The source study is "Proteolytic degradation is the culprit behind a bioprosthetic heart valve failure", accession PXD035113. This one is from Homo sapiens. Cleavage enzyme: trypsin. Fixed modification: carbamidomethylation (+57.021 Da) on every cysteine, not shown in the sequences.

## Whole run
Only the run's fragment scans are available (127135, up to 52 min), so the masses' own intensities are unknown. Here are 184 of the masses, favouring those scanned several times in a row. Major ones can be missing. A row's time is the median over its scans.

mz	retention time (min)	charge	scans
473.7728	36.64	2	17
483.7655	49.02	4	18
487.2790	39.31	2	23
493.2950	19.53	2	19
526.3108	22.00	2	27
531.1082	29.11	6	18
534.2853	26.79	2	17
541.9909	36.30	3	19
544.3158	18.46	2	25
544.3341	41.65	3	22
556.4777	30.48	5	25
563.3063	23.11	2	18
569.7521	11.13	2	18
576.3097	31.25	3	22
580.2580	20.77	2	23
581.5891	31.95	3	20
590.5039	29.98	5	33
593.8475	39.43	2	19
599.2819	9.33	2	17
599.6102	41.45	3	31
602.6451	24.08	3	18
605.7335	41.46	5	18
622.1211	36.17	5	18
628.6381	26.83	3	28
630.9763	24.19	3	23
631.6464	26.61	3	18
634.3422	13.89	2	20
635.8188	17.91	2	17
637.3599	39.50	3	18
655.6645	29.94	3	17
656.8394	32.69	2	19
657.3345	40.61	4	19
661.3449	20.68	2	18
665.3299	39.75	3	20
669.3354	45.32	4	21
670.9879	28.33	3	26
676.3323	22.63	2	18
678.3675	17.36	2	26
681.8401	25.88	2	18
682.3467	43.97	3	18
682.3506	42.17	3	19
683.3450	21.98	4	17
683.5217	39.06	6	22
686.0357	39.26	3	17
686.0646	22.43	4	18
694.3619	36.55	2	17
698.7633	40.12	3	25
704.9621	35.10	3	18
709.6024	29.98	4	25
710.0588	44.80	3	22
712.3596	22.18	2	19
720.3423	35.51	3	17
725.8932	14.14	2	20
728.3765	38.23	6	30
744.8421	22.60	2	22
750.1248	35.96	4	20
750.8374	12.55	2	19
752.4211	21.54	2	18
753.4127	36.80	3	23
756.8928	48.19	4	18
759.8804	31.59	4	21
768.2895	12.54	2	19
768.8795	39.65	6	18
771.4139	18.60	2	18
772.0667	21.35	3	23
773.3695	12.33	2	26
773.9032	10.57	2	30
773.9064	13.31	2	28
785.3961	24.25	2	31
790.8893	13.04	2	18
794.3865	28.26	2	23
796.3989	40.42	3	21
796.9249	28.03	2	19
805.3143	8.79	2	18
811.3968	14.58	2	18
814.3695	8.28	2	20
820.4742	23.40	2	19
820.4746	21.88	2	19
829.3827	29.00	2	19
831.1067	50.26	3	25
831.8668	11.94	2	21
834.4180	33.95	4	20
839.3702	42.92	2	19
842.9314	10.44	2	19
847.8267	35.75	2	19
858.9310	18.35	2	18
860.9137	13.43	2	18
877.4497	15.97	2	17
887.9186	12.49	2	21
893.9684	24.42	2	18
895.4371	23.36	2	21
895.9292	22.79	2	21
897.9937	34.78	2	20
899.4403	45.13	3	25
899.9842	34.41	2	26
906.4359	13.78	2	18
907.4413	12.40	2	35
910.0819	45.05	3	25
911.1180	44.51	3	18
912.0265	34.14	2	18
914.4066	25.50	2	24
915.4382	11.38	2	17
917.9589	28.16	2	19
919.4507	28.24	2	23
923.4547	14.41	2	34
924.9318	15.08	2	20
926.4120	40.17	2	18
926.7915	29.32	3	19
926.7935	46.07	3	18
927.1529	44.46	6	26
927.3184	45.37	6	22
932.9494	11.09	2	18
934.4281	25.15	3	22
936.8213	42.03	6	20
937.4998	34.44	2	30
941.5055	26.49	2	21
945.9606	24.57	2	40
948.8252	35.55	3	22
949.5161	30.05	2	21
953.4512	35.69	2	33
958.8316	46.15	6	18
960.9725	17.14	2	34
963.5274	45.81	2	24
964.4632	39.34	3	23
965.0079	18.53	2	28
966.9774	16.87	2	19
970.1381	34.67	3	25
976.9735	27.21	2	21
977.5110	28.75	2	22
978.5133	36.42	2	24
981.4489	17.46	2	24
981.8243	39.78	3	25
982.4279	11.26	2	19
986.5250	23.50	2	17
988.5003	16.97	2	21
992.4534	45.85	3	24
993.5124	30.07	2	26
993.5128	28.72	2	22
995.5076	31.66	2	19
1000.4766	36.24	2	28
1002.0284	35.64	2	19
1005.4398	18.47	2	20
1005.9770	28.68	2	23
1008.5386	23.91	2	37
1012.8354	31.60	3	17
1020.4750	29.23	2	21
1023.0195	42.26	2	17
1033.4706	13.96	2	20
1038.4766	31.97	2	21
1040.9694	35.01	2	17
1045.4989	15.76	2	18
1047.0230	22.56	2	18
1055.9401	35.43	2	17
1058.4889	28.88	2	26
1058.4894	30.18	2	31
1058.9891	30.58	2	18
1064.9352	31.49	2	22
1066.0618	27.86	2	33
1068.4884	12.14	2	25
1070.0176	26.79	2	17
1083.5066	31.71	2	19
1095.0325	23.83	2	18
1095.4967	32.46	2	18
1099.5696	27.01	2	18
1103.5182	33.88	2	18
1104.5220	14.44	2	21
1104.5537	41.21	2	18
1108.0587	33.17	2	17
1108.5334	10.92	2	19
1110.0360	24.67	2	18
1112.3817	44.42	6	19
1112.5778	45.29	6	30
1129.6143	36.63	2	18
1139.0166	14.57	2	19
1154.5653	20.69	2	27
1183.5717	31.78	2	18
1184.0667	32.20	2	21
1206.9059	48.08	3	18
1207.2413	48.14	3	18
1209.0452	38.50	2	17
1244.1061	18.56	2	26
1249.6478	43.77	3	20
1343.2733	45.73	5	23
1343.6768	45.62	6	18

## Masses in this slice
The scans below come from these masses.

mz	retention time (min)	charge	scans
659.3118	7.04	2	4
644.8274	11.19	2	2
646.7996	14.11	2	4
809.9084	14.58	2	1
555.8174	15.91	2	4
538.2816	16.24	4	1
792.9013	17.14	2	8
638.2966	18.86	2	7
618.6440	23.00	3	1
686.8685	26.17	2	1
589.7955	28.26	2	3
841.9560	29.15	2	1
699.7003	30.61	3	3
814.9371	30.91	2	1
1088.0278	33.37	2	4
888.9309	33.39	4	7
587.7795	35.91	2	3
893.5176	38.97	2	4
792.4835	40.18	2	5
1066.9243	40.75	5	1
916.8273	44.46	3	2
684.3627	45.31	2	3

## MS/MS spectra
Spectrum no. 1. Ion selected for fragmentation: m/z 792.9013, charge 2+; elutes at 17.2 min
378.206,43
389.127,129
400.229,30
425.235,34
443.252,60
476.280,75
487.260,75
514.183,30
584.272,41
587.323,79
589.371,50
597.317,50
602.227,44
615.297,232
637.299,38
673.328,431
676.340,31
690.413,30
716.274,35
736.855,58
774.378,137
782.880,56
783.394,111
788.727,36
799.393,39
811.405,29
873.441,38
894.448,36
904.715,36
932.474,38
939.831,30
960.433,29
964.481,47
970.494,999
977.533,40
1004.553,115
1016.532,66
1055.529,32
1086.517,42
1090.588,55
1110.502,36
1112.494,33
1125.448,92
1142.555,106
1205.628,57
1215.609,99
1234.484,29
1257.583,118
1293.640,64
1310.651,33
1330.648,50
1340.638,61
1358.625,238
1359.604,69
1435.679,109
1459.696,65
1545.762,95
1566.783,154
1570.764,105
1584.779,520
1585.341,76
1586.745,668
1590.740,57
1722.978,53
Likeliest peptide: LLTDGDPTVGETNPR
Confidence in the match: high
Peak identities:
378.206,43 (?)
389.127,129 (?)
400.229,30 (?)
425.235,34 (b4-H2O)
443.252,60 (b4)
476.280,75 (?)
487.260,75 (y4)
514.183,30 (?)
584.272,41 (?)
587.323,79 (?)
589.371,50 (?)
597.317,50 (?)
602.227,44 (?)
615.297,232 (b6)
637.299,38 (?)
673.328,431 (y6)
676.340,31 (?)
690.413,30 (?)
716.274,35 (?)
736.855,58 (?)
774.378,137 (?)
782.880,56 (?)
783.394,111 (?)
788.727,36 (?)
799.393,39 (?)
811.405,29 (?)
873.441,38 (y8)
894.448,36 (b9-H2O)
904.715,36 (?)
932.474,38 (?)
939.831,30 (?)
960.433,29 (?)
964.481,47 (?)
970.494,999 (y9)
977.533,40 (?)
1004.553,115 (?)
1016.532,66 (?)
1055.529,32 (?)
1086.517,42 (?)
1090.588,55 (?)
1110.502,36 (?)
1112.494,33 (?)
1125.448,92 (?)
1142.555,106 (y11)
1205.628,57 (?)
1215.609,99 (?)
1234.484,29 (?)
1257.583,118 (y12)
1293.640,64 (?)
1310.651,33 (?)
1330.648,50 (?)
1340.638,61 (?)
1358.625,238 (y13)
1359.604,69 (?)
1435.679,109 (?)
1459.696,65 (?)
1545.762,95 (?)
1566.783,154 (?)
1570.764,105 (?)
1584.779,520 (?)
1585.341,76 (?)
1586.745,668 (?)
1590.740,57 (?)
1722.978,53 (?)

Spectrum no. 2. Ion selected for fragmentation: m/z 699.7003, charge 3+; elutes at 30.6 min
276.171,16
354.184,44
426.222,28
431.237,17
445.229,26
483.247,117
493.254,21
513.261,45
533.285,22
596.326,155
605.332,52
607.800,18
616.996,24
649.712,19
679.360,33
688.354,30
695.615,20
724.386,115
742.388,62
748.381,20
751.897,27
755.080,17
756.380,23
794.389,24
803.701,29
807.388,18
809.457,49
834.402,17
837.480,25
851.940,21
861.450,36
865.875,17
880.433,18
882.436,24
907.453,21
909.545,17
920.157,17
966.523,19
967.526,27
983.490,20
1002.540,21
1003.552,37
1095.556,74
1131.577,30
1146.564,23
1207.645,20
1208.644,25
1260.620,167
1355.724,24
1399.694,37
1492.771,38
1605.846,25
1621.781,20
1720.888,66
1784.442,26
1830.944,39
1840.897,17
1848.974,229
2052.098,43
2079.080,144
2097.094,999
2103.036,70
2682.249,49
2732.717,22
Likeliest peptide: TFKDLHFLEELQLGHNR
Confidence in the match: high
Peak identities:
276.171,16 (?)
354.184,44 (y6-NH3²⁺)
426.222,28 (y3)
431.237,17 (?)
445.229,26 (b7²⁺)
483.247,117 (y4)
493.254,21 (b8-NH3²⁺)
513.261,45 (?)
533.285,22 (?)
596.326,155 (y5)
605.332,52 (b5)
607.800,18 (?)
616.996,24 (y15³⁺)
649.712,19 (?)
679.360,33 (?)
688.354,30 (?)
695.615,20 (?)
724.386,115 (y6)
742.388,62 (b6)
748.381,20 (?)
751.897,27 (?)
755.080,17 (?)
756.380,23 (?)
794.389,24 (?)
803.701,29 (?)
807.388,18 (?)
809.457,49 (?)
834.402,17 (?)
837.480,25 (y7)
851.940,21 (y14-H2O²⁺)
861.450,36 (?)
865.875,17 (?)
880.433,18 (?)
882.436,24 (?)
907.453,21 (?)
909.545,17 (?)
920.157,17 (?)
966.523,19 (y8)
967.526,27 (?)
983.490,20 (?)
1002.540,21 (b8)
1003.552,37 (?)
1095.556,74 (y9)
1131.577,30 (b9)
1146.564,23 (?)
1207.645,20 (?)
1208.644,25 (y10)
1260.620,167 (b10)
1355.724,24 (y11)
1399.694,37 (?)
1492.771,38 (y12)
1605.846,25 (y13)
1621.781,20 (?)
1720.888,66 (y14)
1784.442,26 (?)
1830.944,39 (y15-H2O)
1840.897,17 (?)
1848.974,229 (y15)
2052.098,43 (?)
2079.080,144 (?)
2097.094,999 (precursor)
2103.036,70 (?)
2682.249,49 (?)
2732.717,22 (?)

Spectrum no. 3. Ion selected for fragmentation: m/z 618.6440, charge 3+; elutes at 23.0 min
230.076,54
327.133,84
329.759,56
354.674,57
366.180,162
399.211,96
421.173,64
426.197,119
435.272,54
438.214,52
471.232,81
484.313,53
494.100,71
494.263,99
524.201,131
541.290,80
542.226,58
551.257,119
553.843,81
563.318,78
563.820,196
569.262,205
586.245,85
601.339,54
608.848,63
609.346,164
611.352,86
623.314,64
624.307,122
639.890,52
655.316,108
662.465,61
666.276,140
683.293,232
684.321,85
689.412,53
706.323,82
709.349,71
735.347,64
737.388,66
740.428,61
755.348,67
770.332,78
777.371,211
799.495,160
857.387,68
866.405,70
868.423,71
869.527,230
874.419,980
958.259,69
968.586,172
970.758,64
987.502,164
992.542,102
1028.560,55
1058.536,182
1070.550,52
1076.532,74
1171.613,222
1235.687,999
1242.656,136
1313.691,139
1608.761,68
Likeliest peptide: PDNVDAALALPAHSYSGR
Confidence in the match: high
Peak identities:
230.076,54 (int. DN)
327.133,84 (b3)
329.759,56 (?)
354.674,57 (?)
366.180,162 (?)
399.211,96 (?)
421.173,64 (?)
426.197,119 (b4)
435.272,54 (?)
438.214,52 (?)
471.232,81 (?)
484.313,53 (?)
494.100,71 (?)
494.263,99 (y9²⁺)
524.201,131 (b5-NH3)
541.290,80 (?)
542.226,58 (?)
551.257,119 (y5-H2O)
553.843,81 (?)
563.318,78 (?)
563.820,196 (?)
569.262,205 (y5)
586.245,85 (?)
601.339,54 (?)
608.848,63 (?)
609.346,164 (?)
611.352,86 (?)
623.314,64 (?)
624.307,122 (?)
639.890,52 (?)
655.316,108 (?)
662.465,61 (?)
666.276,140 (b7-NH3)
683.293,232 (b7)
684.321,85 (?)
689.412,53 (?)
706.323,82 (y6)
709.349,71 (?)
735.347,64 (?)
737.388,66 (?)
740.428,61 (?)
755.348,67 (?)
770.332,78 (?)
777.371,211 (y7)
799.495,160 (?)
857.387,68 (y8-NH3)
866.405,70 (?)
868.423,71 (?)
869.527,230 (?)
874.419,980 (y8)
958.259,69 (?)
968.586,172 (?)
970.758,64 (?)
987.502,164 (y9)
992.542,102 (?)
1028.560,55 (?)
1058.536,182 (y10)
1070.550,52 (?)
1076.532,74 (?)
1171.613,222 (y11)
1235.687,999 (?)
1242.656,136 (y12)
1313.691,139 (y13)
1608.761,68 (?)

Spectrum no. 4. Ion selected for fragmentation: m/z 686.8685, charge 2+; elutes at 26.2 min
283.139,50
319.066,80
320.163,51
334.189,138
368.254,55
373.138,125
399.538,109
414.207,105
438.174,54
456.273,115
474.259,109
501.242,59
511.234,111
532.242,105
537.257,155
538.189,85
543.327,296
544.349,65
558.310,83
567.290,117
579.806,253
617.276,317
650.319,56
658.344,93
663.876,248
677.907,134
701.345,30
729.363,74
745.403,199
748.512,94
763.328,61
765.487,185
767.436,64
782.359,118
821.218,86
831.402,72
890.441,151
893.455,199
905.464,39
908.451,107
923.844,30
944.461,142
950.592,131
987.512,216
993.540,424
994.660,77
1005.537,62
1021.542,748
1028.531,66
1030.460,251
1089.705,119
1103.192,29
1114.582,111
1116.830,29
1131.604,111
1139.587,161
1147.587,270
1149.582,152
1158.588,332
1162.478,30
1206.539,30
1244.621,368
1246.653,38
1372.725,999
Likeliest peptide: KPVAFSDYIHPV
Confidence in the match: high
Peak identities:
283.139,50 (?)
319.066,80 (?)
320.163,51 (?)
334.189,138 (y3-H2O)
368.254,55 (?)
373.138,125 (?)
399.538,109 (?)
414.207,105 (?)
438.174,54 (?)
456.273,115 (?)
474.259,109 (?)
501.242,59 (?)
511.234,111 (?)
532.242,105 (?)
537.257,155 (?)
538.189,85 (?)
543.327,296 (b5)
544.349,65 (?)
558.310,83 (?)
567.290,117 (?)
579.806,253 (b10²⁺)
617.276,317 (?)
650.319,56 (?)
658.344,93 (?)
663.876,248 (?)
677.907,134 (?)
701.345,30 (?)
729.363,74 (?)
745.403,199 (?)
748.512,94 (?)
763.328,61 (?)
765.487,185 (?)
767.436,64 (?)
782.359,118 (?)
821.218,86 (?)
831.402,72 (?)
890.441,151 (b8-H2O)
893.455,199 (?)
905.464,39 (?)
908.451,107 (b8)
923.844,30 (?)
944.461,142 (?)
950.592,131 (?)
987.512,216 (?)
993.540,424 (a9)
994.660,77 (?)
1005.537,62 (?)
1021.542,748 (b9)
1028.531,66 (?)
1030.460,251 (?)
1089.705,119 (?)
1103.192,29 (?)
1114.582,111 (?)
1116.830,29 (?)
1131.604,111 (?)
1139.587,161 (?)
1147.587,270 (y10)
1149.582,152 (?)
1158.588,332 (b10)
1162.478,30 (?)
1206.539,30 (?)
1244.621,368 (y11)
1246.653,38 (?)
1372.725,999 (precursor)

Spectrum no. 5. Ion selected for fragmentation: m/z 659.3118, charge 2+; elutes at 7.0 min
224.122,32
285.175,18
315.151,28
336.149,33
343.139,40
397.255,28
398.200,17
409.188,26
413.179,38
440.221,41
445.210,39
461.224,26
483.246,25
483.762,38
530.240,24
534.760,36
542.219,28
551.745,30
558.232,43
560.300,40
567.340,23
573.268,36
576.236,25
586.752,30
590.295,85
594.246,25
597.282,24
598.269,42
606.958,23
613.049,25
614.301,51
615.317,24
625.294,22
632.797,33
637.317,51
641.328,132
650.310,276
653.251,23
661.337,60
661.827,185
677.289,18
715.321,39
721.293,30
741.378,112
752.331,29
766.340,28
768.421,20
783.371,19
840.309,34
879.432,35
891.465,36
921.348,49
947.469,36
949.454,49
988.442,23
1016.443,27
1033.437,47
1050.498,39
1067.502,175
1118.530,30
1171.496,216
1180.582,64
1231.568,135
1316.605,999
Likeliest peptide: SYTSHTN(deam)EIHK
Confidence in the match: fairly high
Peak identities:
224.122,32 (?)
285.175,18 (?)
315.151,28 (?)
336.149,33 (?)
343.139,40 (?)
397.255,28 (y3)
398.200,17 (?)
409.188,26 (?)
413.179,38 (?)
440.221,41 (y7²⁺)
445.210,39 (?)
461.224,26 (?)
483.246,25 (?)
483.762,38 (?)
530.240,24 (?)
534.760,36 (?)
542.219,28 (?)
551.745,30 (?)
558.232,43 (b5-H2O)
560.300,40 (?)
567.340,23 (?)
573.268,36 (?)
576.236,25 (b5)
586.752,30 (?)
590.295,85 (?)
594.246,25 (?)
597.282,24 (?)
598.269,42 (?)
606.958,23 (?)
613.049,25 (?)
614.301,51 (?)
615.317,24 (?)
625.294,22 (?)
632.797,33 (?)
637.317,51 (?)
641.328,132 (y5)
650.310,276 (precursor-H2O²⁺)
653.251,23 (?)
661.337,60 (?)
661.827,185 (?)
677.289,18 (b6)
715.321,39 (?)
721.293,30 (?)
741.378,112 (?)
752.331,29 (?)
766.340,28 (?)
768.421,20 (?)
783.371,19 (?)
840.309,34 (?)
879.432,35 (y7)
891.465,36 (?)
921.348,49 (b8)
947.469,36 (?)
949.454,49 (y8-NH3)
988.442,23 (?)
1016.443,27 (b9-H2O)
1033.437,47 (?)
1050.498,39 (y9-NH3)
1067.502,175 (y9)
1118.530,30 (?)
1171.496,216 (b10)
1180.582,64 (?)
1231.568,135 (?)
1316.605,999 (?)

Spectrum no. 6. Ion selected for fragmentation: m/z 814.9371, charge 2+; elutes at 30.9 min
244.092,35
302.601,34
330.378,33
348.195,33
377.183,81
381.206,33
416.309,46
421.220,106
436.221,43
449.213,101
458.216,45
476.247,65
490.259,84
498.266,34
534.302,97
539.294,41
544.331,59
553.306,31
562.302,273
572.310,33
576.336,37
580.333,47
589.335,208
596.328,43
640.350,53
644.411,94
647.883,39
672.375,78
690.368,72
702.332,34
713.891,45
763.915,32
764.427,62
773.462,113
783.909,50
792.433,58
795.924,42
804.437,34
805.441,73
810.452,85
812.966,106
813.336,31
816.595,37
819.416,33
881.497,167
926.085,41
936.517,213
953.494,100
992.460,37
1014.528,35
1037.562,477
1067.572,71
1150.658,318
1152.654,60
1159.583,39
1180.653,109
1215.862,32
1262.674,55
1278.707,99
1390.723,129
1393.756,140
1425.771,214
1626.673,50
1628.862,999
Likeliest peptide: (pyro)-QSHILWALTGHVQR
Confidence in the match: fairly high
Peak identities:
244.092,35 (?)
302.601,34 (?)
330.378,33 (?)
348.195,33 (?)
377.183,81 (?)
381.206,33 (?)
416.309,46 (?)
421.220,106 (a4)
436.221,43 (?)
449.213,101 (b4)
458.216,45 (?)
476.247,65 (?)
490.259,84 (?)
498.266,34 (?)
534.302,97 (a5)
539.294,41 (?)
544.331,59 (?)
553.306,31 (?)
562.302,273 (b5)
572.310,33 (?)
576.336,37 (?)
580.333,47 (?)
589.335,208 (?)
596.328,43 (y5)
640.350,53 (?)
644.411,94 (?)
647.883,39 (?)
672.375,78 (?)
690.368,72 (?)
702.332,34 (?)
713.891,45 (?)
763.915,32 (?)
764.427,62 (?)
773.462,113 (?)
783.909,50 (?)
792.433,58 (y7-H2O)
795.924,42 (?)
804.437,34 (?)
805.441,73 (?)
810.452,85 (y7)
812.966,106 (?)
813.336,31 (?)
816.595,37 (?)
819.416,33 (b7)
881.497,167 (y8)
926.085,41 (?)
936.517,213 (?)
953.494,100 (?)
992.460,37 (?)
1014.528,35 (?)
1037.562,477 (?)
1067.572,71 (y9)
1150.658,318 (?)
1152.654,60 (?)
1159.583,39 (?)
1180.653,109 (y10)
1215.862,32 (?)
1262.674,55 (?)
1278.707,99 (?)
1390.723,129 (?)
1393.756,140 (?)
1425.771,214 (?)
1626.673,50 (?)
1628.862,999 (precursor)
Another precursor seems to contribute: VTFQLTYEEVLKR (2+, m/z 813.45): 476.25: b4, 589.34: b5, 644.41: y5, 936.52: y7, 1037.56: y8, 1278.71: y10, 1425.77: y11

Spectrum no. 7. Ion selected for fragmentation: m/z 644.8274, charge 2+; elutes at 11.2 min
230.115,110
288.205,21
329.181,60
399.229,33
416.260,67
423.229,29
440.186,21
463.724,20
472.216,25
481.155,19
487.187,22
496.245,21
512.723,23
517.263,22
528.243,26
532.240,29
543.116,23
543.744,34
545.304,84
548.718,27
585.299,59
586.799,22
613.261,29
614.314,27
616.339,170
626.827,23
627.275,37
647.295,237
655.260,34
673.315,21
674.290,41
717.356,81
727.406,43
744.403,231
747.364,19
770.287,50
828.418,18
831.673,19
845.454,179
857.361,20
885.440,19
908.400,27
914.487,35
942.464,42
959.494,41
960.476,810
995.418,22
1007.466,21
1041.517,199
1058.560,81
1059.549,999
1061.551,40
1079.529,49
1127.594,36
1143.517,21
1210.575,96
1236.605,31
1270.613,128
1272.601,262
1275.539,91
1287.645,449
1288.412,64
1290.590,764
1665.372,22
Likeliest peptide: TQVS(fo)TQAEQLR
Confidence in the match: fairly high
Peak identities:
230.115,110 (b2)
288.205,21 (y2)
329.181,60 (b3)
399.229,33 (y3-NH3)
416.260,67 (y3)
423.229,29 (y7²⁺)
440.186,21 (?)
463.724,20 (?)
472.216,25 (?)
481.155,19 (?)
487.187,22 (?)
496.245,21 (?)
512.723,23 (?)
517.263,22 (?)
528.243,26 (?)
532.240,29 (?)
543.116,23 (?)
543.744,34 (?)
545.304,84 (y4)
548.718,27 (?)
585.299,59 (y10-H2O²⁺)
586.799,22 (?)
613.261,29 (?)
614.314,27 (?)
616.339,170 (y5)
626.827,23 (?)
627.275,37 (?)
647.295,237 (?)
655.260,34 (?)
673.315,21 (b6)
674.290,41 (?)
717.356,81 (?)
727.406,43 (?)
744.403,231 (y6)
747.364,19 (?)
770.287,50 (?)
828.418,18 (y7-NH3)
831.673,19 (?)
845.454,179 (y7)
857.361,20 (?)
885.440,19 (?)
908.400,27 (?)
914.487,35 (?)
942.464,42 (y8-H2O)
959.494,41 (?)
960.476,810 (y8)
995.418,22 (?)
1007.466,21 (?)
1041.517,199 (y9-H2O)
1058.560,81 (?)
1059.549,999 (y9)
1061.551,40 (?)
1079.529,49 (?)
1127.594,36 (?)
1143.517,21 (?)
1210.575,96 (?)
1236.605,31 (?)
1270.613,128 (?)
1272.601,262 (?)
1275.539,91 (?)
1287.645,449 (?)
1288.412,64 (?)
1290.590,764 (?)
1665.372,22 (?)

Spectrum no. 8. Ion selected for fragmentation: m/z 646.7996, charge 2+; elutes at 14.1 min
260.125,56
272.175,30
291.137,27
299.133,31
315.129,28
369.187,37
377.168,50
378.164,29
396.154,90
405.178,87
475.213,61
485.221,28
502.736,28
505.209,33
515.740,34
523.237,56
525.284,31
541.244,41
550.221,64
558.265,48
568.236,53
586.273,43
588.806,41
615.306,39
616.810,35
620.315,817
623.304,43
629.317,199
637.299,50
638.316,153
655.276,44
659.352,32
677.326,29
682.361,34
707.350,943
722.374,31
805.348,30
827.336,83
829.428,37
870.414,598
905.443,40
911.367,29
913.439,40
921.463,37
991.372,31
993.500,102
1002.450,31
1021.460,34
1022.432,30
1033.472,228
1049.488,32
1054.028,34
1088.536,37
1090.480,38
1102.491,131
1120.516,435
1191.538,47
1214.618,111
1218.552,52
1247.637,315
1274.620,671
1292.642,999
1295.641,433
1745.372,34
Likeliest peptide: TASYYSPYGQR
Confidence in the match: high
Peak identities:
260.125,56 (b3)
272.175,30 (?)
291.137,27 (?)
299.133,31 (?)
315.129,28 (?)
369.187,37 (?)
377.168,50 (?)
378.164,29 (?)
396.154,90 (?)
405.178,87 (b4-H2O)
475.213,61 (?)
485.221,28 (?)
502.736,28 (?)
505.209,33 (?)
515.740,34 (?)
523.237,56 (?)
525.284,31 (?)
541.244,41 (?)
550.221,64 (?)
558.265,48 (?)
568.236,53 (b5-H2O)
586.273,43 (?)
588.806,41 (?)
615.306,39 (?)
616.810,35 (?)
620.315,817 (y5)
623.304,43 (?)
629.317,199 (?)
637.299,50 (?)
638.316,153 (?)
655.276,44 (b6-H2O)
659.352,32 (?)
677.326,29 (?)
682.361,34 (?)
707.350,943 (y6)
722.374,31 (?)
805.348,30 (?)
827.336,83 (?)
829.428,37 (?)
870.414,598 (y7)
905.443,40 (?)
911.367,29 (?)
913.439,40 (?)
921.463,37 (?)
991.372,31 (?)
993.500,102 (?)
1002.450,31 (?)
1021.460,34 (?)
1022.432,30 (?)
1033.472,228 (y8)
1049.488,32 (?)
1054.028,34 (?)
1088.536,37 (?)
1090.480,38 (?)
1102.491,131 (y9-H2O)
1120.516,435 (y9)
1191.538,47 (y10)
1214.618,111 (?)
1218.552,52 (?)
1247.637,315 (?)
1274.620,671 (?)
1292.642,999 (?)
1295.641,433 (?)
1745.372,34 (?)

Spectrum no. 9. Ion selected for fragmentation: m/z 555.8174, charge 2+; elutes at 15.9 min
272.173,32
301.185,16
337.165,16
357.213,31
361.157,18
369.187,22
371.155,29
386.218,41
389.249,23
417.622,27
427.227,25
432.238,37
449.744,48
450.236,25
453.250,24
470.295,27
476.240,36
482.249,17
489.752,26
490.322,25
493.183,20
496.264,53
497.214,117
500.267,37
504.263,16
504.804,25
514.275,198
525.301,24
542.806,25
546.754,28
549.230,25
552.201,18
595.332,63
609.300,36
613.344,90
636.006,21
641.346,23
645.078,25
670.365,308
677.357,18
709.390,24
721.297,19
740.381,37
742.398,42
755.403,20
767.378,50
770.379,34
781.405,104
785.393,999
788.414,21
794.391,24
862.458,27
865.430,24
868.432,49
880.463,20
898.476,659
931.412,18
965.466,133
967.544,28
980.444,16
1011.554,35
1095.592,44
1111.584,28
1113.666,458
Likeliest peptide: VLLDGVQNPR
Confidence in the match: high
Peak identities:
272.173,32 (y2)
301.185,16 (?)
337.165,16 (?)
357.213,31 (?)
361.157,18 (?)
369.187,22 (y3-NH3)
371.155,29 (?)
386.218,41 (y3)
389.249,23 (?)
417.622,27 (?)
427.227,25 (?)
432.238,37 (?)
449.744,48 (y8²⁺)
450.236,25 (?)
453.250,24 (?)
470.295,27 (?)
476.240,36 (?)
482.249,17 (?)
489.752,26 (?)
490.322,25 (?)
493.183,20 (?)
496.264,53 (y4-H2O)
497.214,117 (?)
500.267,37 (?)
504.263,16 (?)
504.804,25 (?)
514.275,198 (y4)
525.301,24 (?)
542.806,25 (?)
546.754,28 (?)
549.230,25 (?)
552.201,18 (?)
595.332,63 (?)
609.300,36 (?)
613.344,90 (y5)
636.006,21 (?)
641.346,23 (?)
645.078,25 (?)
670.365,308 (y6)
677.357,18 (?)
709.390,24 (?)
721.297,19 (?)
740.381,37 (?)
742.398,42 (?)
755.403,20 (?)
767.378,50 (y7-H2O)
770.379,34 (?)
781.405,104 (?)
785.393,999 (y7)
788.414,21 (?)
794.391,24 (?)
862.458,27 (?)
865.430,24 (?)
868.432,49 (?)
880.463,20 (y8-H2O)
898.476,659 (y8)
931.412,18 (?)
965.466,133 (?)
967.544,28 (?)
980.444,16 (?)
1011.554,35 (y9)
1095.592,44 (?)
1111.584,28 (?)
1113.666,458 (?)

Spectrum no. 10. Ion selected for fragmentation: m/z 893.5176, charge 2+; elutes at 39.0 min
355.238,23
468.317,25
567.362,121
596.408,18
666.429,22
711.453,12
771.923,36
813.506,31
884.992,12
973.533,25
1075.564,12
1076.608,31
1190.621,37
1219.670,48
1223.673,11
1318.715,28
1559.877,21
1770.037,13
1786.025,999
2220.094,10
Likeliest peptide: LLQLKDFDFVPPVVR
Confidence in the match: high
Peak identities:
355.238,23 (b3)
468.317,25 (b4)
567.362,121 (y5)
596.408,18 (b5)
666.429,22 (y6)
711.453,12 (?)
771.923,36 (y13-NH3²⁺)
813.506,31 (y7)
884.992,12 (precursor-NH3²⁺)
973.533,25 (b8)
1075.564,12 (?)
1076.608,31 (?)
1190.621,37 (y10)
1219.670,48 (b10)
1223.673,11 (?)
1318.715,28 (y11)
1559.877,21 (y13)
1770.037,13 (?)
1786.025,999 (precursor)
2220.094,10 (?)

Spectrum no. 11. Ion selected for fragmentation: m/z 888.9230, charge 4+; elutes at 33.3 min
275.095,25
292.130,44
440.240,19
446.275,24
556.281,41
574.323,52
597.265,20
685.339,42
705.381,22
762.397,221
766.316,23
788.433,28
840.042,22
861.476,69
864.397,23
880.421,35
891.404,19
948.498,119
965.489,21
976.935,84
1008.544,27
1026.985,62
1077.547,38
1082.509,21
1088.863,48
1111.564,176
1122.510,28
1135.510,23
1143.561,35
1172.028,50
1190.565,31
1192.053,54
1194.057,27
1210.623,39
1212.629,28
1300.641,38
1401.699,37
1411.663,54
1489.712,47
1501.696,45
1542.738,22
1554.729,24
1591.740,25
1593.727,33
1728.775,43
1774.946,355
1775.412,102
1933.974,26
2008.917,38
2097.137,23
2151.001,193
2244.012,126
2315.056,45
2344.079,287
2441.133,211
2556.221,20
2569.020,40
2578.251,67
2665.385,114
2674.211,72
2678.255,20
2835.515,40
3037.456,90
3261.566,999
Likeliest peptide: YQPQPHPQPPPYGHCVTDSGVVYSVGMQWLK
Confidence in the match: fairly high
Peak identities:
275.095,25 (?)
292.130,44 (b2)
440.240,19 (?)
446.275,24 (y3)
556.281,41 (y9²⁺)
574.323,52 (?)
597.265,20 (b5-NH3)
685.339,42 (int. PQPHPQ)
705.381,22 (y5)
762.397,221 (y6)
766.316,23 (?)
788.433,28 (?)
840.042,22 (?)
861.476,69 (y7)
864.397,23 (?)
880.421,35 (?)
891.404,19 (?)
948.498,119 (y8)
965.489,21 (?)
976.935,84 (?)
1008.544,27 (?)
1026.985,62 (?)
1077.547,38 (?)
1082.509,21 (?)
1088.863,48 (?)
1111.564,176 (y9)
1122.510,28 (b20²⁺)
1135.510,23 (?)
1143.561,35 (?)
1172.028,50 (b21²⁺)
1190.565,31 (?)
1192.053,54 (y21²⁺)
1194.057,27 (?)
1210.623,39 (y10)
1212.629,28 (?)
1300.641,38 (?)
1401.699,37 (y25²⁺)
1411.663,54 (?)
1489.712,47 (?)
1501.696,45 (?)
1542.738,22 (?)
1554.729,24 (?)
1591.740,25 (?)
1593.727,33 (?)
1728.775,43 (?)
1774.946,355 (?)
1775.412,102 (?)
1933.974,26 (?)
2008.917,38 (?)
2097.137,23 (?)
2151.001,193 (?)
2244.012,126 (b20)
2315.056,45 (?)
2344.079,287 (?)
2441.133,211 (?)
2556.221,20 (?)
2569.020,40 (?)
2578.251,67 (?)
2665.385,114 (?)
2674.211,72 (b24-H2O)
2678.255,20 (?)
2835.515,40 (?)
3037.456,90 (?)
3261.566,999 (y29)

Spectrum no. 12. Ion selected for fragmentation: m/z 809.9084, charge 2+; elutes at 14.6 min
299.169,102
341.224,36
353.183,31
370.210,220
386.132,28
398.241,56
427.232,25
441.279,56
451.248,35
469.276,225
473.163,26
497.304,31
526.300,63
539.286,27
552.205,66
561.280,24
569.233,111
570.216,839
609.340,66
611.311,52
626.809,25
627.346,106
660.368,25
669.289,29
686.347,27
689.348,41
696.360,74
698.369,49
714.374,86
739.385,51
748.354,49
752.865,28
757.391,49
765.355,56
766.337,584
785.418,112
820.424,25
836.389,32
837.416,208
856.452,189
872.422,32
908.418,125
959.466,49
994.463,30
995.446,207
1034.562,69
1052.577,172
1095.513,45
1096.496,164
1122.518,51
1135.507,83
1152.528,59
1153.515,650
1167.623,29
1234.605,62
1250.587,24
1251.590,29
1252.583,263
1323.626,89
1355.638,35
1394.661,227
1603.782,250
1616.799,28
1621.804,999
Likeliest peptide: VAVVQYSGTGQQRPE
Confidence in the match: very low
Could also be: PLRHLACCGGPQPR [very low]
Peak identities (first sequence):
299.169,102 (?)
341.224,36 (?)
353.183,31 (?)
370.210,220 (?)
386.132,28 (?)
398.241,56 (?)
427.232,25 (?)
441.279,56 (?)
451.248,35 (?)
469.276,225 (?)
473.163,26 (?)
497.304,31 (b5)
526.300,63 (?)
539.286,27 (?)
552.205,66 (?)
561.280,24 (?)
569.233,111 (?)
570.216,839 (?)
609.340,66 (?)
611.311,52 (?)
626.809,25 (?)
627.346,106 (?)
660.368,25 (b6)
669.289,29 (?)
686.347,27 (?)
689.348,41 (?)
696.360,74 (?)
698.369,49 (?)
714.374,86 (?)
739.385,51 (?)
748.354,49 (?)
752.865,28 (?)
757.391,49 (?)
765.355,56 (?)
766.337,584 (?)
785.418,112 (?)
820.424,25 (?)
836.389,32 (?)
837.416,208 (?)
856.452,189 (?)
872.422,32 (y8)
908.418,125 (?)
959.466,49 (y9)
994.463,30 (?)
995.446,207 (?)
1034.562,69 (?)
1052.577,172 (?)
1095.513,45 (?)
1096.496,164 (?)
1122.518,51 (y10)
1135.507,83 (?)
1152.528,59 (?)
1153.515,650 (?)
1167.623,29 (?)
1234.605,62 (?)
1250.587,24 (y11)
1251.590,29 (y11 M+1)
1252.583,263 (?)
1323.626,89 (?)
1355.638,35 (?)
1394.661,227 (?)
1603.782,250 (?)
1616.799,28 (?)
1621.804,999 (?)

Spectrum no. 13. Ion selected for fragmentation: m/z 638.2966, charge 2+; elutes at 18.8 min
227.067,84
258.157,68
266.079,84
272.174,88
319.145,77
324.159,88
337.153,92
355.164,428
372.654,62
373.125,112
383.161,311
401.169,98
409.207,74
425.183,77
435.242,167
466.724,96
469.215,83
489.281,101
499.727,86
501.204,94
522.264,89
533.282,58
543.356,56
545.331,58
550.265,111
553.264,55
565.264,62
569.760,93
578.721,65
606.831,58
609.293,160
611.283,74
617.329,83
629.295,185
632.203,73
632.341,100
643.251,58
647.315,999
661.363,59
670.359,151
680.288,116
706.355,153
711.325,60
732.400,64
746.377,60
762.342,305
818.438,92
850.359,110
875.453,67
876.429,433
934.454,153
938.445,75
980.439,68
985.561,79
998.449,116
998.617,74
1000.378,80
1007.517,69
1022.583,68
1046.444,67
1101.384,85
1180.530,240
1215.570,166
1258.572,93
Likeliest peptide: EDGVLDPDYPR
Confidence in the match: high
Peak identities:
227.067,84 (b2-H2O)
258.157,68 (?)
266.079,84 (?)
272.174,88 (y2)
319.145,77 (?)
324.159,88 (y5²⁺)
337.153,92 (?)
355.164,428 (?)
372.654,62 (?)
373.125,112 (?)
383.161,311 (b4-H2O)
401.169,98 (b4)
409.207,74 (?)
425.183,77 (?)
435.242,167 (y3)
466.724,96 (?)
469.215,83 (?)
489.281,101 (?)
499.727,86 (?)
501.204,94 (?)
522.264,89 (?)
533.282,58 (?)
543.356,56 (?)
545.331,58 (?)
550.265,111 (y4)
553.264,55 (?)
565.264,62 (y10-NH3²⁺)
569.760,93 (?)
578.721,65 (?)
606.831,58 (?)
609.293,160 (?)
611.283,74 (?)
617.329,83 (?)
629.295,185 (precursor-H2O²⁺)
632.203,73 (?)
632.341,100 (?)
643.251,58 (?)
647.315,999 (y5)
661.363,59 (?)
670.359,151 (?)
680.288,116 (?)
706.355,153 (?)
711.325,60 (?)
732.400,64 (?)
746.377,60 (?)
762.342,305 (y6)
818.438,92 (?)
850.359,110 (?)
875.453,67 (?)
876.429,433 (?)
934.454,153 (?)
938.445,75 (?)
980.439,68 (?)
985.561,79 (?)
998.449,116 (?)
998.617,74 (?)
1000.378,80 (?)
1007.517,69 (?)
1022.583,68 (?)
1046.444,67 (?)
1101.384,85 (?)
1180.530,240 (?)
1215.570,166 (?)
1258.572,93 (?)

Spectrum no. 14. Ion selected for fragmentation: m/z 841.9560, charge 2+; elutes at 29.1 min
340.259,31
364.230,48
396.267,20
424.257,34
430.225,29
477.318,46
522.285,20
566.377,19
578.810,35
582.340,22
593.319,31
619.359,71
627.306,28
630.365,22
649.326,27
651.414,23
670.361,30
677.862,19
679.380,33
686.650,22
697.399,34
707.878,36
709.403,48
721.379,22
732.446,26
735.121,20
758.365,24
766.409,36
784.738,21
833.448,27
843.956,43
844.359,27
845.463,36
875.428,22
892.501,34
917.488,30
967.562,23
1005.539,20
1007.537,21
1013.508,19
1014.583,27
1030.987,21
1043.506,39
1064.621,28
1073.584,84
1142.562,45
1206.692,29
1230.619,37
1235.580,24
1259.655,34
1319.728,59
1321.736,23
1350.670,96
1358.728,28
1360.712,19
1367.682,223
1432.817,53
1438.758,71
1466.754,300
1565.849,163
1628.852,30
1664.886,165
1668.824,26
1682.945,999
Likeliest peptide: NPLVWVHASPEHVVV
Confidence in the match: high
Peak identities:
340.259,31 (?)
364.230,48 (?)
396.267,20 (?)
424.257,34 (b4)
430.225,29 (?)
477.318,46 (?)
522.285,20 (int. VWVH)
566.377,19 (?)
578.810,35 (?)
582.340,22 (?)
593.319,31 (b5-NH3)
619.359,71 (?)
627.306,28 (?)
630.365,22 (?)
649.326,27 (?)
651.414,23 (?)
670.361,30 (?)
677.862,19 (?)
679.380,33 (y6)
686.650,22 (?)
697.399,34 (?)
707.878,36 (?)
709.403,48 (b6)
721.379,22 (?)
732.446,26 (?)
735.121,20 (?)
758.365,24 (?)
766.409,36 (y7)
784.738,21 (?)
833.448,27 (precursor-NH3²⁺)
843.956,43 (?)
844.359,27 (?)
845.463,36 (?)
875.428,22 (?)
892.501,34 (?)
917.488,30 (b8)
967.562,23 (?)
1005.539,20 (?)
1007.537,21 (?)
1013.508,19 (?)
1014.583,27 (?)
1030.987,21 (?)
1043.506,39 (?)
1064.621,28 (?)
1073.584,84 (y10)
1142.562,45 (?)
1206.692,29 (?)
1230.619,37 (b11)
1235.580,24 (?)
1259.655,34 (y11)
1319.728,59 (?)
1321.736,23 (?)
1350.670,96 (b12-NH3)
1358.728,28 (y12)
1360.712,19 (?)
1367.682,223 (b12)
1432.817,53 (?)
1438.758,71 (a13)
1466.754,300 (b13)
1565.849,163 (b14)
1628.852,30 (?)
1664.886,165 (?)
1668.824,26 (?)
1682.945,999 (?)

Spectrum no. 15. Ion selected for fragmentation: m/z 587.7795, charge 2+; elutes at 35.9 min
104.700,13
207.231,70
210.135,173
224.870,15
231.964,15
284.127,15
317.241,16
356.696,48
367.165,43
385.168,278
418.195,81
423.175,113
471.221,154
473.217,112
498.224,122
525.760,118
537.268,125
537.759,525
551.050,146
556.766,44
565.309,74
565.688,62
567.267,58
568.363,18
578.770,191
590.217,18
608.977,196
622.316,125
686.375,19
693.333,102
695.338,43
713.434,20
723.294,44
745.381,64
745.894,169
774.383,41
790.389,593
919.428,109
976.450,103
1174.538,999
Likeliest peptide: no peptide assigned

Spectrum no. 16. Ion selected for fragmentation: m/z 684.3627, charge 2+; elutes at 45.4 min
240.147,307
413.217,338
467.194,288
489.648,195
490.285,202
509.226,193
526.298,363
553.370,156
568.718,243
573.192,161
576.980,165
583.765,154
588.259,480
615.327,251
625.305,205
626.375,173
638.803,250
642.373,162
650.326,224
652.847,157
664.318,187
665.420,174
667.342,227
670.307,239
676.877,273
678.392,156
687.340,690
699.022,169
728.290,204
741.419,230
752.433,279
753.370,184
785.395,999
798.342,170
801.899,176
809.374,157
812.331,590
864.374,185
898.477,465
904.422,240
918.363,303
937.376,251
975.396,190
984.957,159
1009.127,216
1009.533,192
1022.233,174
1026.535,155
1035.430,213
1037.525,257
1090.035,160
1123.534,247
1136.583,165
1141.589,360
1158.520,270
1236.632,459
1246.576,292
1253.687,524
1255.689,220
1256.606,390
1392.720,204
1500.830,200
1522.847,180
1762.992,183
Likeliest peptide: QAAKAEAKHEGAR at M+1
Confidence in the match: low
Could also be: EGLWPPPYRPR [very low]
Peak identities (first sequence): no ion series assigned

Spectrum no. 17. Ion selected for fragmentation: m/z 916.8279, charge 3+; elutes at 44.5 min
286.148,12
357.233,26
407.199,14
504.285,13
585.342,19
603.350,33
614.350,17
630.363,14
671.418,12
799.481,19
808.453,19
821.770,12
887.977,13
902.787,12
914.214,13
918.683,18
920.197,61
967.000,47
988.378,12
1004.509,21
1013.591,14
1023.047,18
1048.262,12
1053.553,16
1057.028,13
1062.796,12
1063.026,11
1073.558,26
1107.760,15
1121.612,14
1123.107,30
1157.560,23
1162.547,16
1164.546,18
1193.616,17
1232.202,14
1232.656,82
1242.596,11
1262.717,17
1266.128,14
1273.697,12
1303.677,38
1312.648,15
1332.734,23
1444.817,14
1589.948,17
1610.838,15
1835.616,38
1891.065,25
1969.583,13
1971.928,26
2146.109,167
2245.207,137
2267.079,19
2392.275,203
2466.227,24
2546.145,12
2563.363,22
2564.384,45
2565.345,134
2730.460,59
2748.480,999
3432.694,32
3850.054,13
Likeliest peptide: ALTAFVTIALHHGLAVFQDEGAEPLK
Confidence in the match: fairly high
Peak identities:
286.148,12 (?)
357.233,26 (?)
407.199,14 (?)
504.285,13 (b5)
585.342,19 (b6-H2O)
603.350,33 (b6)
614.350,17 (y6)
630.363,14 (?)
671.418,12 (?)
799.481,19 (b8-H2O)
808.453,19 (?)
821.770,12 (y23³⁺)
887.977,13 (?)
902.787,12 (?)
914.214,13 (?)
918.683,18 (?)
920.197,61 (?)
967.000,47 (?)
988.378,12 (?)
1004.509,21 (?)
1013.591,14 (?)
1023.047,18 (y19²⁺)
1048.262,12 (?)
1053.553,16 (?)
1057.028,13 (?)
1062.796,12 (?)
1063.026,11 (?)
1073.558,26 (y20²⁺)
1107.760,15 (?)
1121.612,14 (?)
1123.107,30 (y21²⁺)
1157.560,23 (?)
1162.547,16 (?)
1164.546,18 (?)
1193.616,17 (?)
1232.202,14 (?)
1232.656,82 (?)
1242.596,11 (?)
1262.717,17 (?)
1266.128,14 (?)
1273.697,12 (y24-H2O²⁺)
1303.677,38 (y12)
1312.648,15 (?)
1332.734,23 (b13)
1444.817,14 (?)
1589.948,17 (?)
1610.838,15 (y15)
1835.616,38 (?)
1891.065,25 (b18)
1969.583,13 (?)
1971.928,26 (?)
2146.109,167 (y20)
2245.207,137 (y21)
2267.079,19 (?)
2392.275,203 (b23)
2466.227,24 (?)
2546.145,12 (?)
2563.363,22 (?)
2564.384,45 (y24)
2565.345,134 (?)
2730.460,59 (?)
2748.480,999 (precursor)
3432.694,32 (?)
3850.054,13 (?)

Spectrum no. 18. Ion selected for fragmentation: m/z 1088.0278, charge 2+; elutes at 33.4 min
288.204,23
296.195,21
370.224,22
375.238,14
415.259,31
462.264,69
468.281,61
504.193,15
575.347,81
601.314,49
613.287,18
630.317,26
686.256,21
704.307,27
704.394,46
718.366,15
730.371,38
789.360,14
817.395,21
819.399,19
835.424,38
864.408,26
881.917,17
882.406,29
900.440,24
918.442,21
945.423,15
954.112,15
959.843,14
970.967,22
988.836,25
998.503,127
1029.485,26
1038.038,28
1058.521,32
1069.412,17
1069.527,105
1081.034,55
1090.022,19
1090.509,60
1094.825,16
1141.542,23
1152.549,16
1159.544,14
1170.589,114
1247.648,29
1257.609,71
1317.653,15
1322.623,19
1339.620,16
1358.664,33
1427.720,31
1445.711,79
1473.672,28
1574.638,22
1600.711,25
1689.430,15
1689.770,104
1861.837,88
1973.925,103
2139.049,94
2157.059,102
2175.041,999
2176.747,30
Likeliest peptide: VTITADESTSTAYMELSSLR
Confidence in the match: high
Peak identities:
288.204,23 (y2)
296.195,21 (b3-H2O)
370.224,22 (?)
375.238,14 (y3)
415.259,31 (b4)
462.264,69 (y4)
468.281,61 (b5-H2O)
504.193,15 (?)
575.347,81 (y5)
601.314,49 (b6)
613.287,18 (?)
630.317,26 (?)
686.256,21 (?)
704.307,27 (?)
704.394,46 (y6)
718.366,15 (?)
730.371,38 (b7)
789.360,14 (?)
817.395,21 (b8)
819.399,19 (?)
835.424,38 (y7)
864.408,26 (?)
881.917,17 (?)
882.406,29 (?)
900.440,24 (b9-H2O)
918.442,21 (b9)
945.423,15 (?)
954.112,15 (?)
959.843,14 (?)
970.967,22 (?)
988.836,25 (?)
998.503,127 (y8)
1029.485,26 (y19-H2O²⁺)
1038.038,28 (?)
1058.521,32 (?)
1069.412,17 (?)
1069.527,105 (y9)
1081.034,55 (?)
1090.022,19 (?)
1090.509,60 (?)
1094.825,16 (?)
1141.542,23 (?)
1152.549,16 (y10-H2O)
1159.544,14 (b12-H2O)
1170.589,114 (y10)
1247.648,29 (?)
1257.609,71 (y11)
1317.653,15 (?)
1322.623,19 (b13-H2O)
1339.620,16 (?)
1358.664,33 (y12)
1427.720,31 (?)
1445.711,79 (y13)
1473.672,28 (?)
1574.638,22 (?)
1600.711,25 (b15)
1689.430,15 (?)
1689.770,104 (y15)
1861.837,88 (y17)
1973.925,103 (?)
2139.049,94 (?)
2157.059,102 (?)
2175.041,999 (precursor)
2176.747,30 (?)

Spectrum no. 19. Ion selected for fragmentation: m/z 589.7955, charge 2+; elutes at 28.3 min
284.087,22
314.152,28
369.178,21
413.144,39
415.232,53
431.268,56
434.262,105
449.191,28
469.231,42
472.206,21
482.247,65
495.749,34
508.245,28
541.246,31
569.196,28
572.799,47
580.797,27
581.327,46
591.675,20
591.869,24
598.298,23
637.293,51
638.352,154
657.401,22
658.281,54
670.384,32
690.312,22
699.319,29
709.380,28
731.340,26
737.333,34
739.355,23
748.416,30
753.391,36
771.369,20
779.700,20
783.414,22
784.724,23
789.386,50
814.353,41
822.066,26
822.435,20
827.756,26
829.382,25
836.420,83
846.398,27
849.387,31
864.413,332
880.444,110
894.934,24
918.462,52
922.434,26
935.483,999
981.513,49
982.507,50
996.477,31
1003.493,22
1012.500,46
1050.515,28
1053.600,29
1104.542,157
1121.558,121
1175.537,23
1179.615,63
Likeliest peptide: GWVT(-h2o)DGFSSLK
Confidence in the match: medium
Could also be: GWVTD(-h2o)GFSSLK [very low]
Peak identities (first sequence):
284.087,22 (?)
314.152,28 (?)
369.178,21 (?)
413.144,39 (?)
415.232,53 (?)
431.268,56 (?)
434.262,105 (y4)
449.191,28 (?)
469.231,42 (?)
472.206,21 (?)
482.247,65 (?)
495.749,34 (?)
508.245,28 (?)
541.246,31 (b5)
569.196,28 (?)
572.799,47 (?)
580.797,27 (precursor-H2O²⁺)
581.327,46 (y5)
591.675,20 (?)
591.869,24 (?)
598.298,23 (?)
637.293,51 (?)
638.352,154 (y6)
657.401,22 (?)
658.281,54 (?)
670.384,32 (?)
690.312,22 (?)
699.319,29 (?)
709.380,28 (?)
731.340,26 (?)
737.333,34 (?)
739.355,23 (?)
748.416,30 (?)
753.391,36 (y7)
771.369,20 (?)
779.700,20 (?)
783.414,22 (?)
784.724,23 (?)
789.386,50 (?)
814.353,41 (b8-H2O)
822.066,26 (?)
822.435,20 (?)
827.756,26 (?)
829.382,25 (?)
836.420,83 (y8)
846.398,27 (?)
849.387,31 (?)
864.413,332 (?)
880.444,110 (?)
894.934,24 (?)
918.462,52 (y9-NH3)
922.434,26 (?)
935.483,999 (y9)
981.513,49 (?)
982.507,50 (?)
996.477,31 (?)
1003.493,22 (?)
1012.500,46 (?)
1050.515,28 (?)
1053.600,29 (?)
1104.542,157 (y10-NH3)
1121.558,121 (y10)
1175.537,23 (?)
1179.615,63 (?)

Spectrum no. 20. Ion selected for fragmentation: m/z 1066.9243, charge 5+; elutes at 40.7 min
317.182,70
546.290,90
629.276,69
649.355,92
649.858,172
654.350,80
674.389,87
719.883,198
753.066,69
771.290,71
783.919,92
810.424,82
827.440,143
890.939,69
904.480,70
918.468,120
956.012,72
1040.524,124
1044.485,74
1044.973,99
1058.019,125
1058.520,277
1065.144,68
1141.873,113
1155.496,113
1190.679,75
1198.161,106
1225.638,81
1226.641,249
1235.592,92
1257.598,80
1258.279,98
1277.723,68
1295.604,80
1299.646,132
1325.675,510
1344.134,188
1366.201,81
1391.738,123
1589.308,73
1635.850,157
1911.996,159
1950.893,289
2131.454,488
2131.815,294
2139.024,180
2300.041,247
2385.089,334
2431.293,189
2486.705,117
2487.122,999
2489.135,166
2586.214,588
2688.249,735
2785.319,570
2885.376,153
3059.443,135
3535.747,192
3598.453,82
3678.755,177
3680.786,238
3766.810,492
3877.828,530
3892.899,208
Likeliest peptide: none found

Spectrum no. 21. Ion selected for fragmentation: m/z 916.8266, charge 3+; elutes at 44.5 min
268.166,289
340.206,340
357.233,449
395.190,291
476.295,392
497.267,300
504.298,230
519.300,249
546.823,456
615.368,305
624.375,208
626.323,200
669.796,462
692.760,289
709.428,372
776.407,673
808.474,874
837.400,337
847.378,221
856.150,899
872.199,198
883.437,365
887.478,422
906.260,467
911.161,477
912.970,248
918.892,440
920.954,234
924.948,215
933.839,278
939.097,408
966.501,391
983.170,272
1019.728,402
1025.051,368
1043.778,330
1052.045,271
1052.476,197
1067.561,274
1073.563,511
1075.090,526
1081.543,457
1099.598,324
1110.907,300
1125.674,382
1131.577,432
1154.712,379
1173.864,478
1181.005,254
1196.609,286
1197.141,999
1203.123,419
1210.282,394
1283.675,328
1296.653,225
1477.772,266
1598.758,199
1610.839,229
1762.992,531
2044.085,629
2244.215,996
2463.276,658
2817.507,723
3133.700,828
Likeliest peptide: ALTAFVTIALHHGLAVFQDEGAEPLK
Confidence in the match: very low
Peak identities:
268.166,289 (b3-H2O)
340.206,340 (?)
357.233,449 (?)
395.190,291 (?)
476.295,392 (?)
497.267,300 (?)
504.298,230 (?)
519.300,249 (?)
546.823,456 (?)
615.368,305 (?)
624.375,208 (?)
626.323,200 (?)
669.796,462 (?)
692.760,289 (?)
709.428,372 (?)
776.407,673 (?)
808.474,874 (b16²⁺)
837.400,337 (?)
847.378,221 (?)
856.150,899 (?)
872.199,198 (?)
883.437,365 (?)
887.478,422 (?)
906.260,467 (?)
911.161,477 (precursor-NH3³⁺)
912.970,248 (?)
918.892,440 (?)
920.954,234 (?)
924.948,215 (?)
933.839,278 (?)
939.097,408 (?)
966.501,391 (y18²⁺)
983.170,272 (?)
1019.728,402 (?)
1025.051,368 (?)
1043.778,330 (?)
1052.045,271 (?)
1052.476,197 (?)
1067.561,274 (?)
1073.563,511 (y20²⁺)
1075.090,526 (?)
1081.543,457 (?)
1099.598,324 (?)
1110.907,300 (?)
1125.674,382 (?)
1131.577,432 (?)
1154.712,379 (?)
1173.864,478 (?)
1181.005,254 (?)
1196.609,286 (b23²⁺)
1197.141,999 (?)
1203.123,419 (?)
1210.282,394 (?)
1283.675,328 (?)
1296.653,225 (?)
1477.772,266 (?)
1598.758,199 (?)
1610.839,229 (y15)
1762.992,531 (b17)
2044.085,629 (?)
2244.215,996 (?)
2463.276,658 (y23)
2817.507,723 (?)
3133.700,828 (?)

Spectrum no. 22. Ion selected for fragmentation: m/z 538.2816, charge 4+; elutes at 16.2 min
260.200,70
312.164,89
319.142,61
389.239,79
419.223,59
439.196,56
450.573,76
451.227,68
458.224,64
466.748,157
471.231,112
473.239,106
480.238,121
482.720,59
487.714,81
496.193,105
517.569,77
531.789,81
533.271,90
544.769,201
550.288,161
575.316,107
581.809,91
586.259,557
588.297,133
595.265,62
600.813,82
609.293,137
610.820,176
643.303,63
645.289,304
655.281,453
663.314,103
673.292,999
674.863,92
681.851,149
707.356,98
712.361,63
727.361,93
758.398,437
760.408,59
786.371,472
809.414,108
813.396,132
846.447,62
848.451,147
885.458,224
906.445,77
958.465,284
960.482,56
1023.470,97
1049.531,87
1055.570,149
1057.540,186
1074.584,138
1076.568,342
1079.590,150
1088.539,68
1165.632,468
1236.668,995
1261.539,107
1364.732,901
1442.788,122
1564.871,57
Likeliest peptide: RENADSLQASLRPHADELK
Confidence in the match: high
Peak identities:
260.200,70 (y2)
312.164,89 (?)
319.142,61 (?)
389.239,79 (y3)
419.223,59 (?)
439.196,56 (?)
450.573,76 (?)
451.227,68 (?)
458.224,64 (?)
466.748,157 (?)
471.231,112 (b4)
473.239,106 (?)
480.238,121 (?)
482.720,59 (?)
487.714,81 (?)
496.193,105 (?)
517.569,77 (?)
531.789,81 (?)
533.271,90 (?)
544.769,201 (?)
550.288,161 (?)
575.316,107 (?)
581.809,91 (?)
586.259,557 (b5)
588.297,133 (?)
595.265,62 (?)
600.813,82 (?)
609.293,137 (?)
610.820,176 (?)
643.303,63 (?)
645.289,304 (?)
655.281,453 (b6-H2O)
663.314,103 (int. PHADEL)
673.292,999 (b6)
674.863,92 (?)
681.851,149 (?)
707.356,98 (?)
712.361,63 (y6)
727.361,93 (?)
758.398,437 (?)
760.408,59 (?)
786.371,472 (b7)
809.414,108 (y7)
813.396,132 (?)
846.447,62 (?)
848.451,147 (?)
885.458,224 (?)
906.445,77 (?)
958.465,284 (?)
960.482,56 (?)
1023.470,97 (?)
1049.531,87 (?)
1055.570,149 (?)
1057.540,186 (?)
1074.584,138 (?)
1076.568,342 (?)
1079.590,150 (?)
1088.539,68 (?)
1165.632,468 (y10)
1236.668,995 (y11)
1261.539,107 (?)
1364.732,901 (y12)
1442.788,122 (?)
1564.871,57 (?)

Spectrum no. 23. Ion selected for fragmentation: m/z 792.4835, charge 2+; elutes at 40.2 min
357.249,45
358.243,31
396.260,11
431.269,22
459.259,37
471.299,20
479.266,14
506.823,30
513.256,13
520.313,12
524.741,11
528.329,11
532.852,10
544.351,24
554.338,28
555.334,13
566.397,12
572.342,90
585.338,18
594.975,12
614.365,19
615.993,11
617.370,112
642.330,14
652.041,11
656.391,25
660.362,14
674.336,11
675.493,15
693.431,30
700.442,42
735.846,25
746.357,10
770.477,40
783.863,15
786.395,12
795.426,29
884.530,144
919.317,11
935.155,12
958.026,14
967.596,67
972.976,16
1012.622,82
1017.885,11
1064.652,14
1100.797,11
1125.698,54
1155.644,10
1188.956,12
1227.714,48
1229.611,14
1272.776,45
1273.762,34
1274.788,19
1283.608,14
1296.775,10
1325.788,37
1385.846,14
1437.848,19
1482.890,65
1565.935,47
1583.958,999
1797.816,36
Likeliest peptide: TPLFLKPGIPYPIK
Confidence in the match: high
Peak identities:
357.249,45 (y3)
358.243,31 (?)
396.260,11 (int. LKPG)
431.269,22 (?)
459.259,37 (b4)
471.299,20 (int. PLFL)
479.266,14 (?)
506.823,30 (y9²⁺)
513.256,13 (?)
520.313,12 (y4)
524.741,11 (?)
528.329,11 (?)
532.852,10 (?)
544.351,24 (a5)
554.338,28 (b5-H2O)
555.334,13 (?)
566.397,12 (?)
572.342,90 (b5)
585.338,18 (?)
594.975,12 (?)
614.365,19 (b11²⁺)
615.993,11 (?)
617.370,112 (y5)
642.330,14 (?)
652.041,11 (?)
656.391,25 (?)
660.362,14 (?)
674.336,11 (?)
675.493,15 (?)
693.431,30 (y12²⁺)
700.442,42 (b6)
735.846,25 (?)
746.357,10 (?)
770.477,40 (?)
783.863,15 (?)
786.395,12 (?)
795.426,29 (?)
884.530,144 (y8)
919.317,11 (?)
935.155,12 (?)
958.026,14 (?)
967.596,67 (b9)
972.976,16 (?)
1012.622,82 (y9)
1017.885,11 (?)
1064.652,14 (b10)
1100.797,11 (?)
1125.698,54 (y10)
1155.644,10 (?)
1188.956,12 (?)
1227.714,48 (b11)
1229.611,14 (?)
1272.776,45 (y11)
1273.762,34 (?)
1274.788,19 (?)
1283.608,14 (?)
1296.775,10 (?)
1325.788,37 (?)
1385.846,14 (y12)
1437.848,19 (b13)
1482.890,65 (y13)
1565.935,47 (?)
1583.958,999 (precursor)
1797.816,36 (?)

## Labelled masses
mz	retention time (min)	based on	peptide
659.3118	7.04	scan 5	SYTSHTN(deam)EIHK
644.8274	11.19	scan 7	TQVS(fo)TQAEQLR
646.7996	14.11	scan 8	TASYYSPYGQR
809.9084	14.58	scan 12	VAVVQYSGTGQQRPE (only a guess)
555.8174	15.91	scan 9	VLLDGVQNPR
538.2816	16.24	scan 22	RENADSLQASLRPHADELK
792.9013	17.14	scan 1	LLTDGDPTVGETNPR
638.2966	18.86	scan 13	EDGVLDPDYPR
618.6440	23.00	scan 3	PDNVDAALALPAHSYSGR
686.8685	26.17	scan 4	KPVAFSDYIHPV
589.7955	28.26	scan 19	GWVT(-h2o)DGFSSLK (site uncertain)
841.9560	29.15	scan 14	NPLVWVHASPEHVVV
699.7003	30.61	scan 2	TFKDLHFLEELQLGHNR
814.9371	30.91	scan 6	(pyro)-QSHILWALTGHVQR
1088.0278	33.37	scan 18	VTITADESTSTAYMELSSLR
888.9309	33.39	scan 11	YQPQPHPQPPPYGHCVTDSGVVYSVGMQWLK
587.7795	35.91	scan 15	unassigned
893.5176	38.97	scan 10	LLQLKDFDFVPPVVR
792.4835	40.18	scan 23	TPLFLKPGIPYPIK
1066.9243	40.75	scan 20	unassigned
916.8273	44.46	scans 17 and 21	ALTAFVTIALHHGLAVFQDEGAEPLK
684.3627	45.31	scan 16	QAAKAEAKHEGAR at M+1 (uncertain)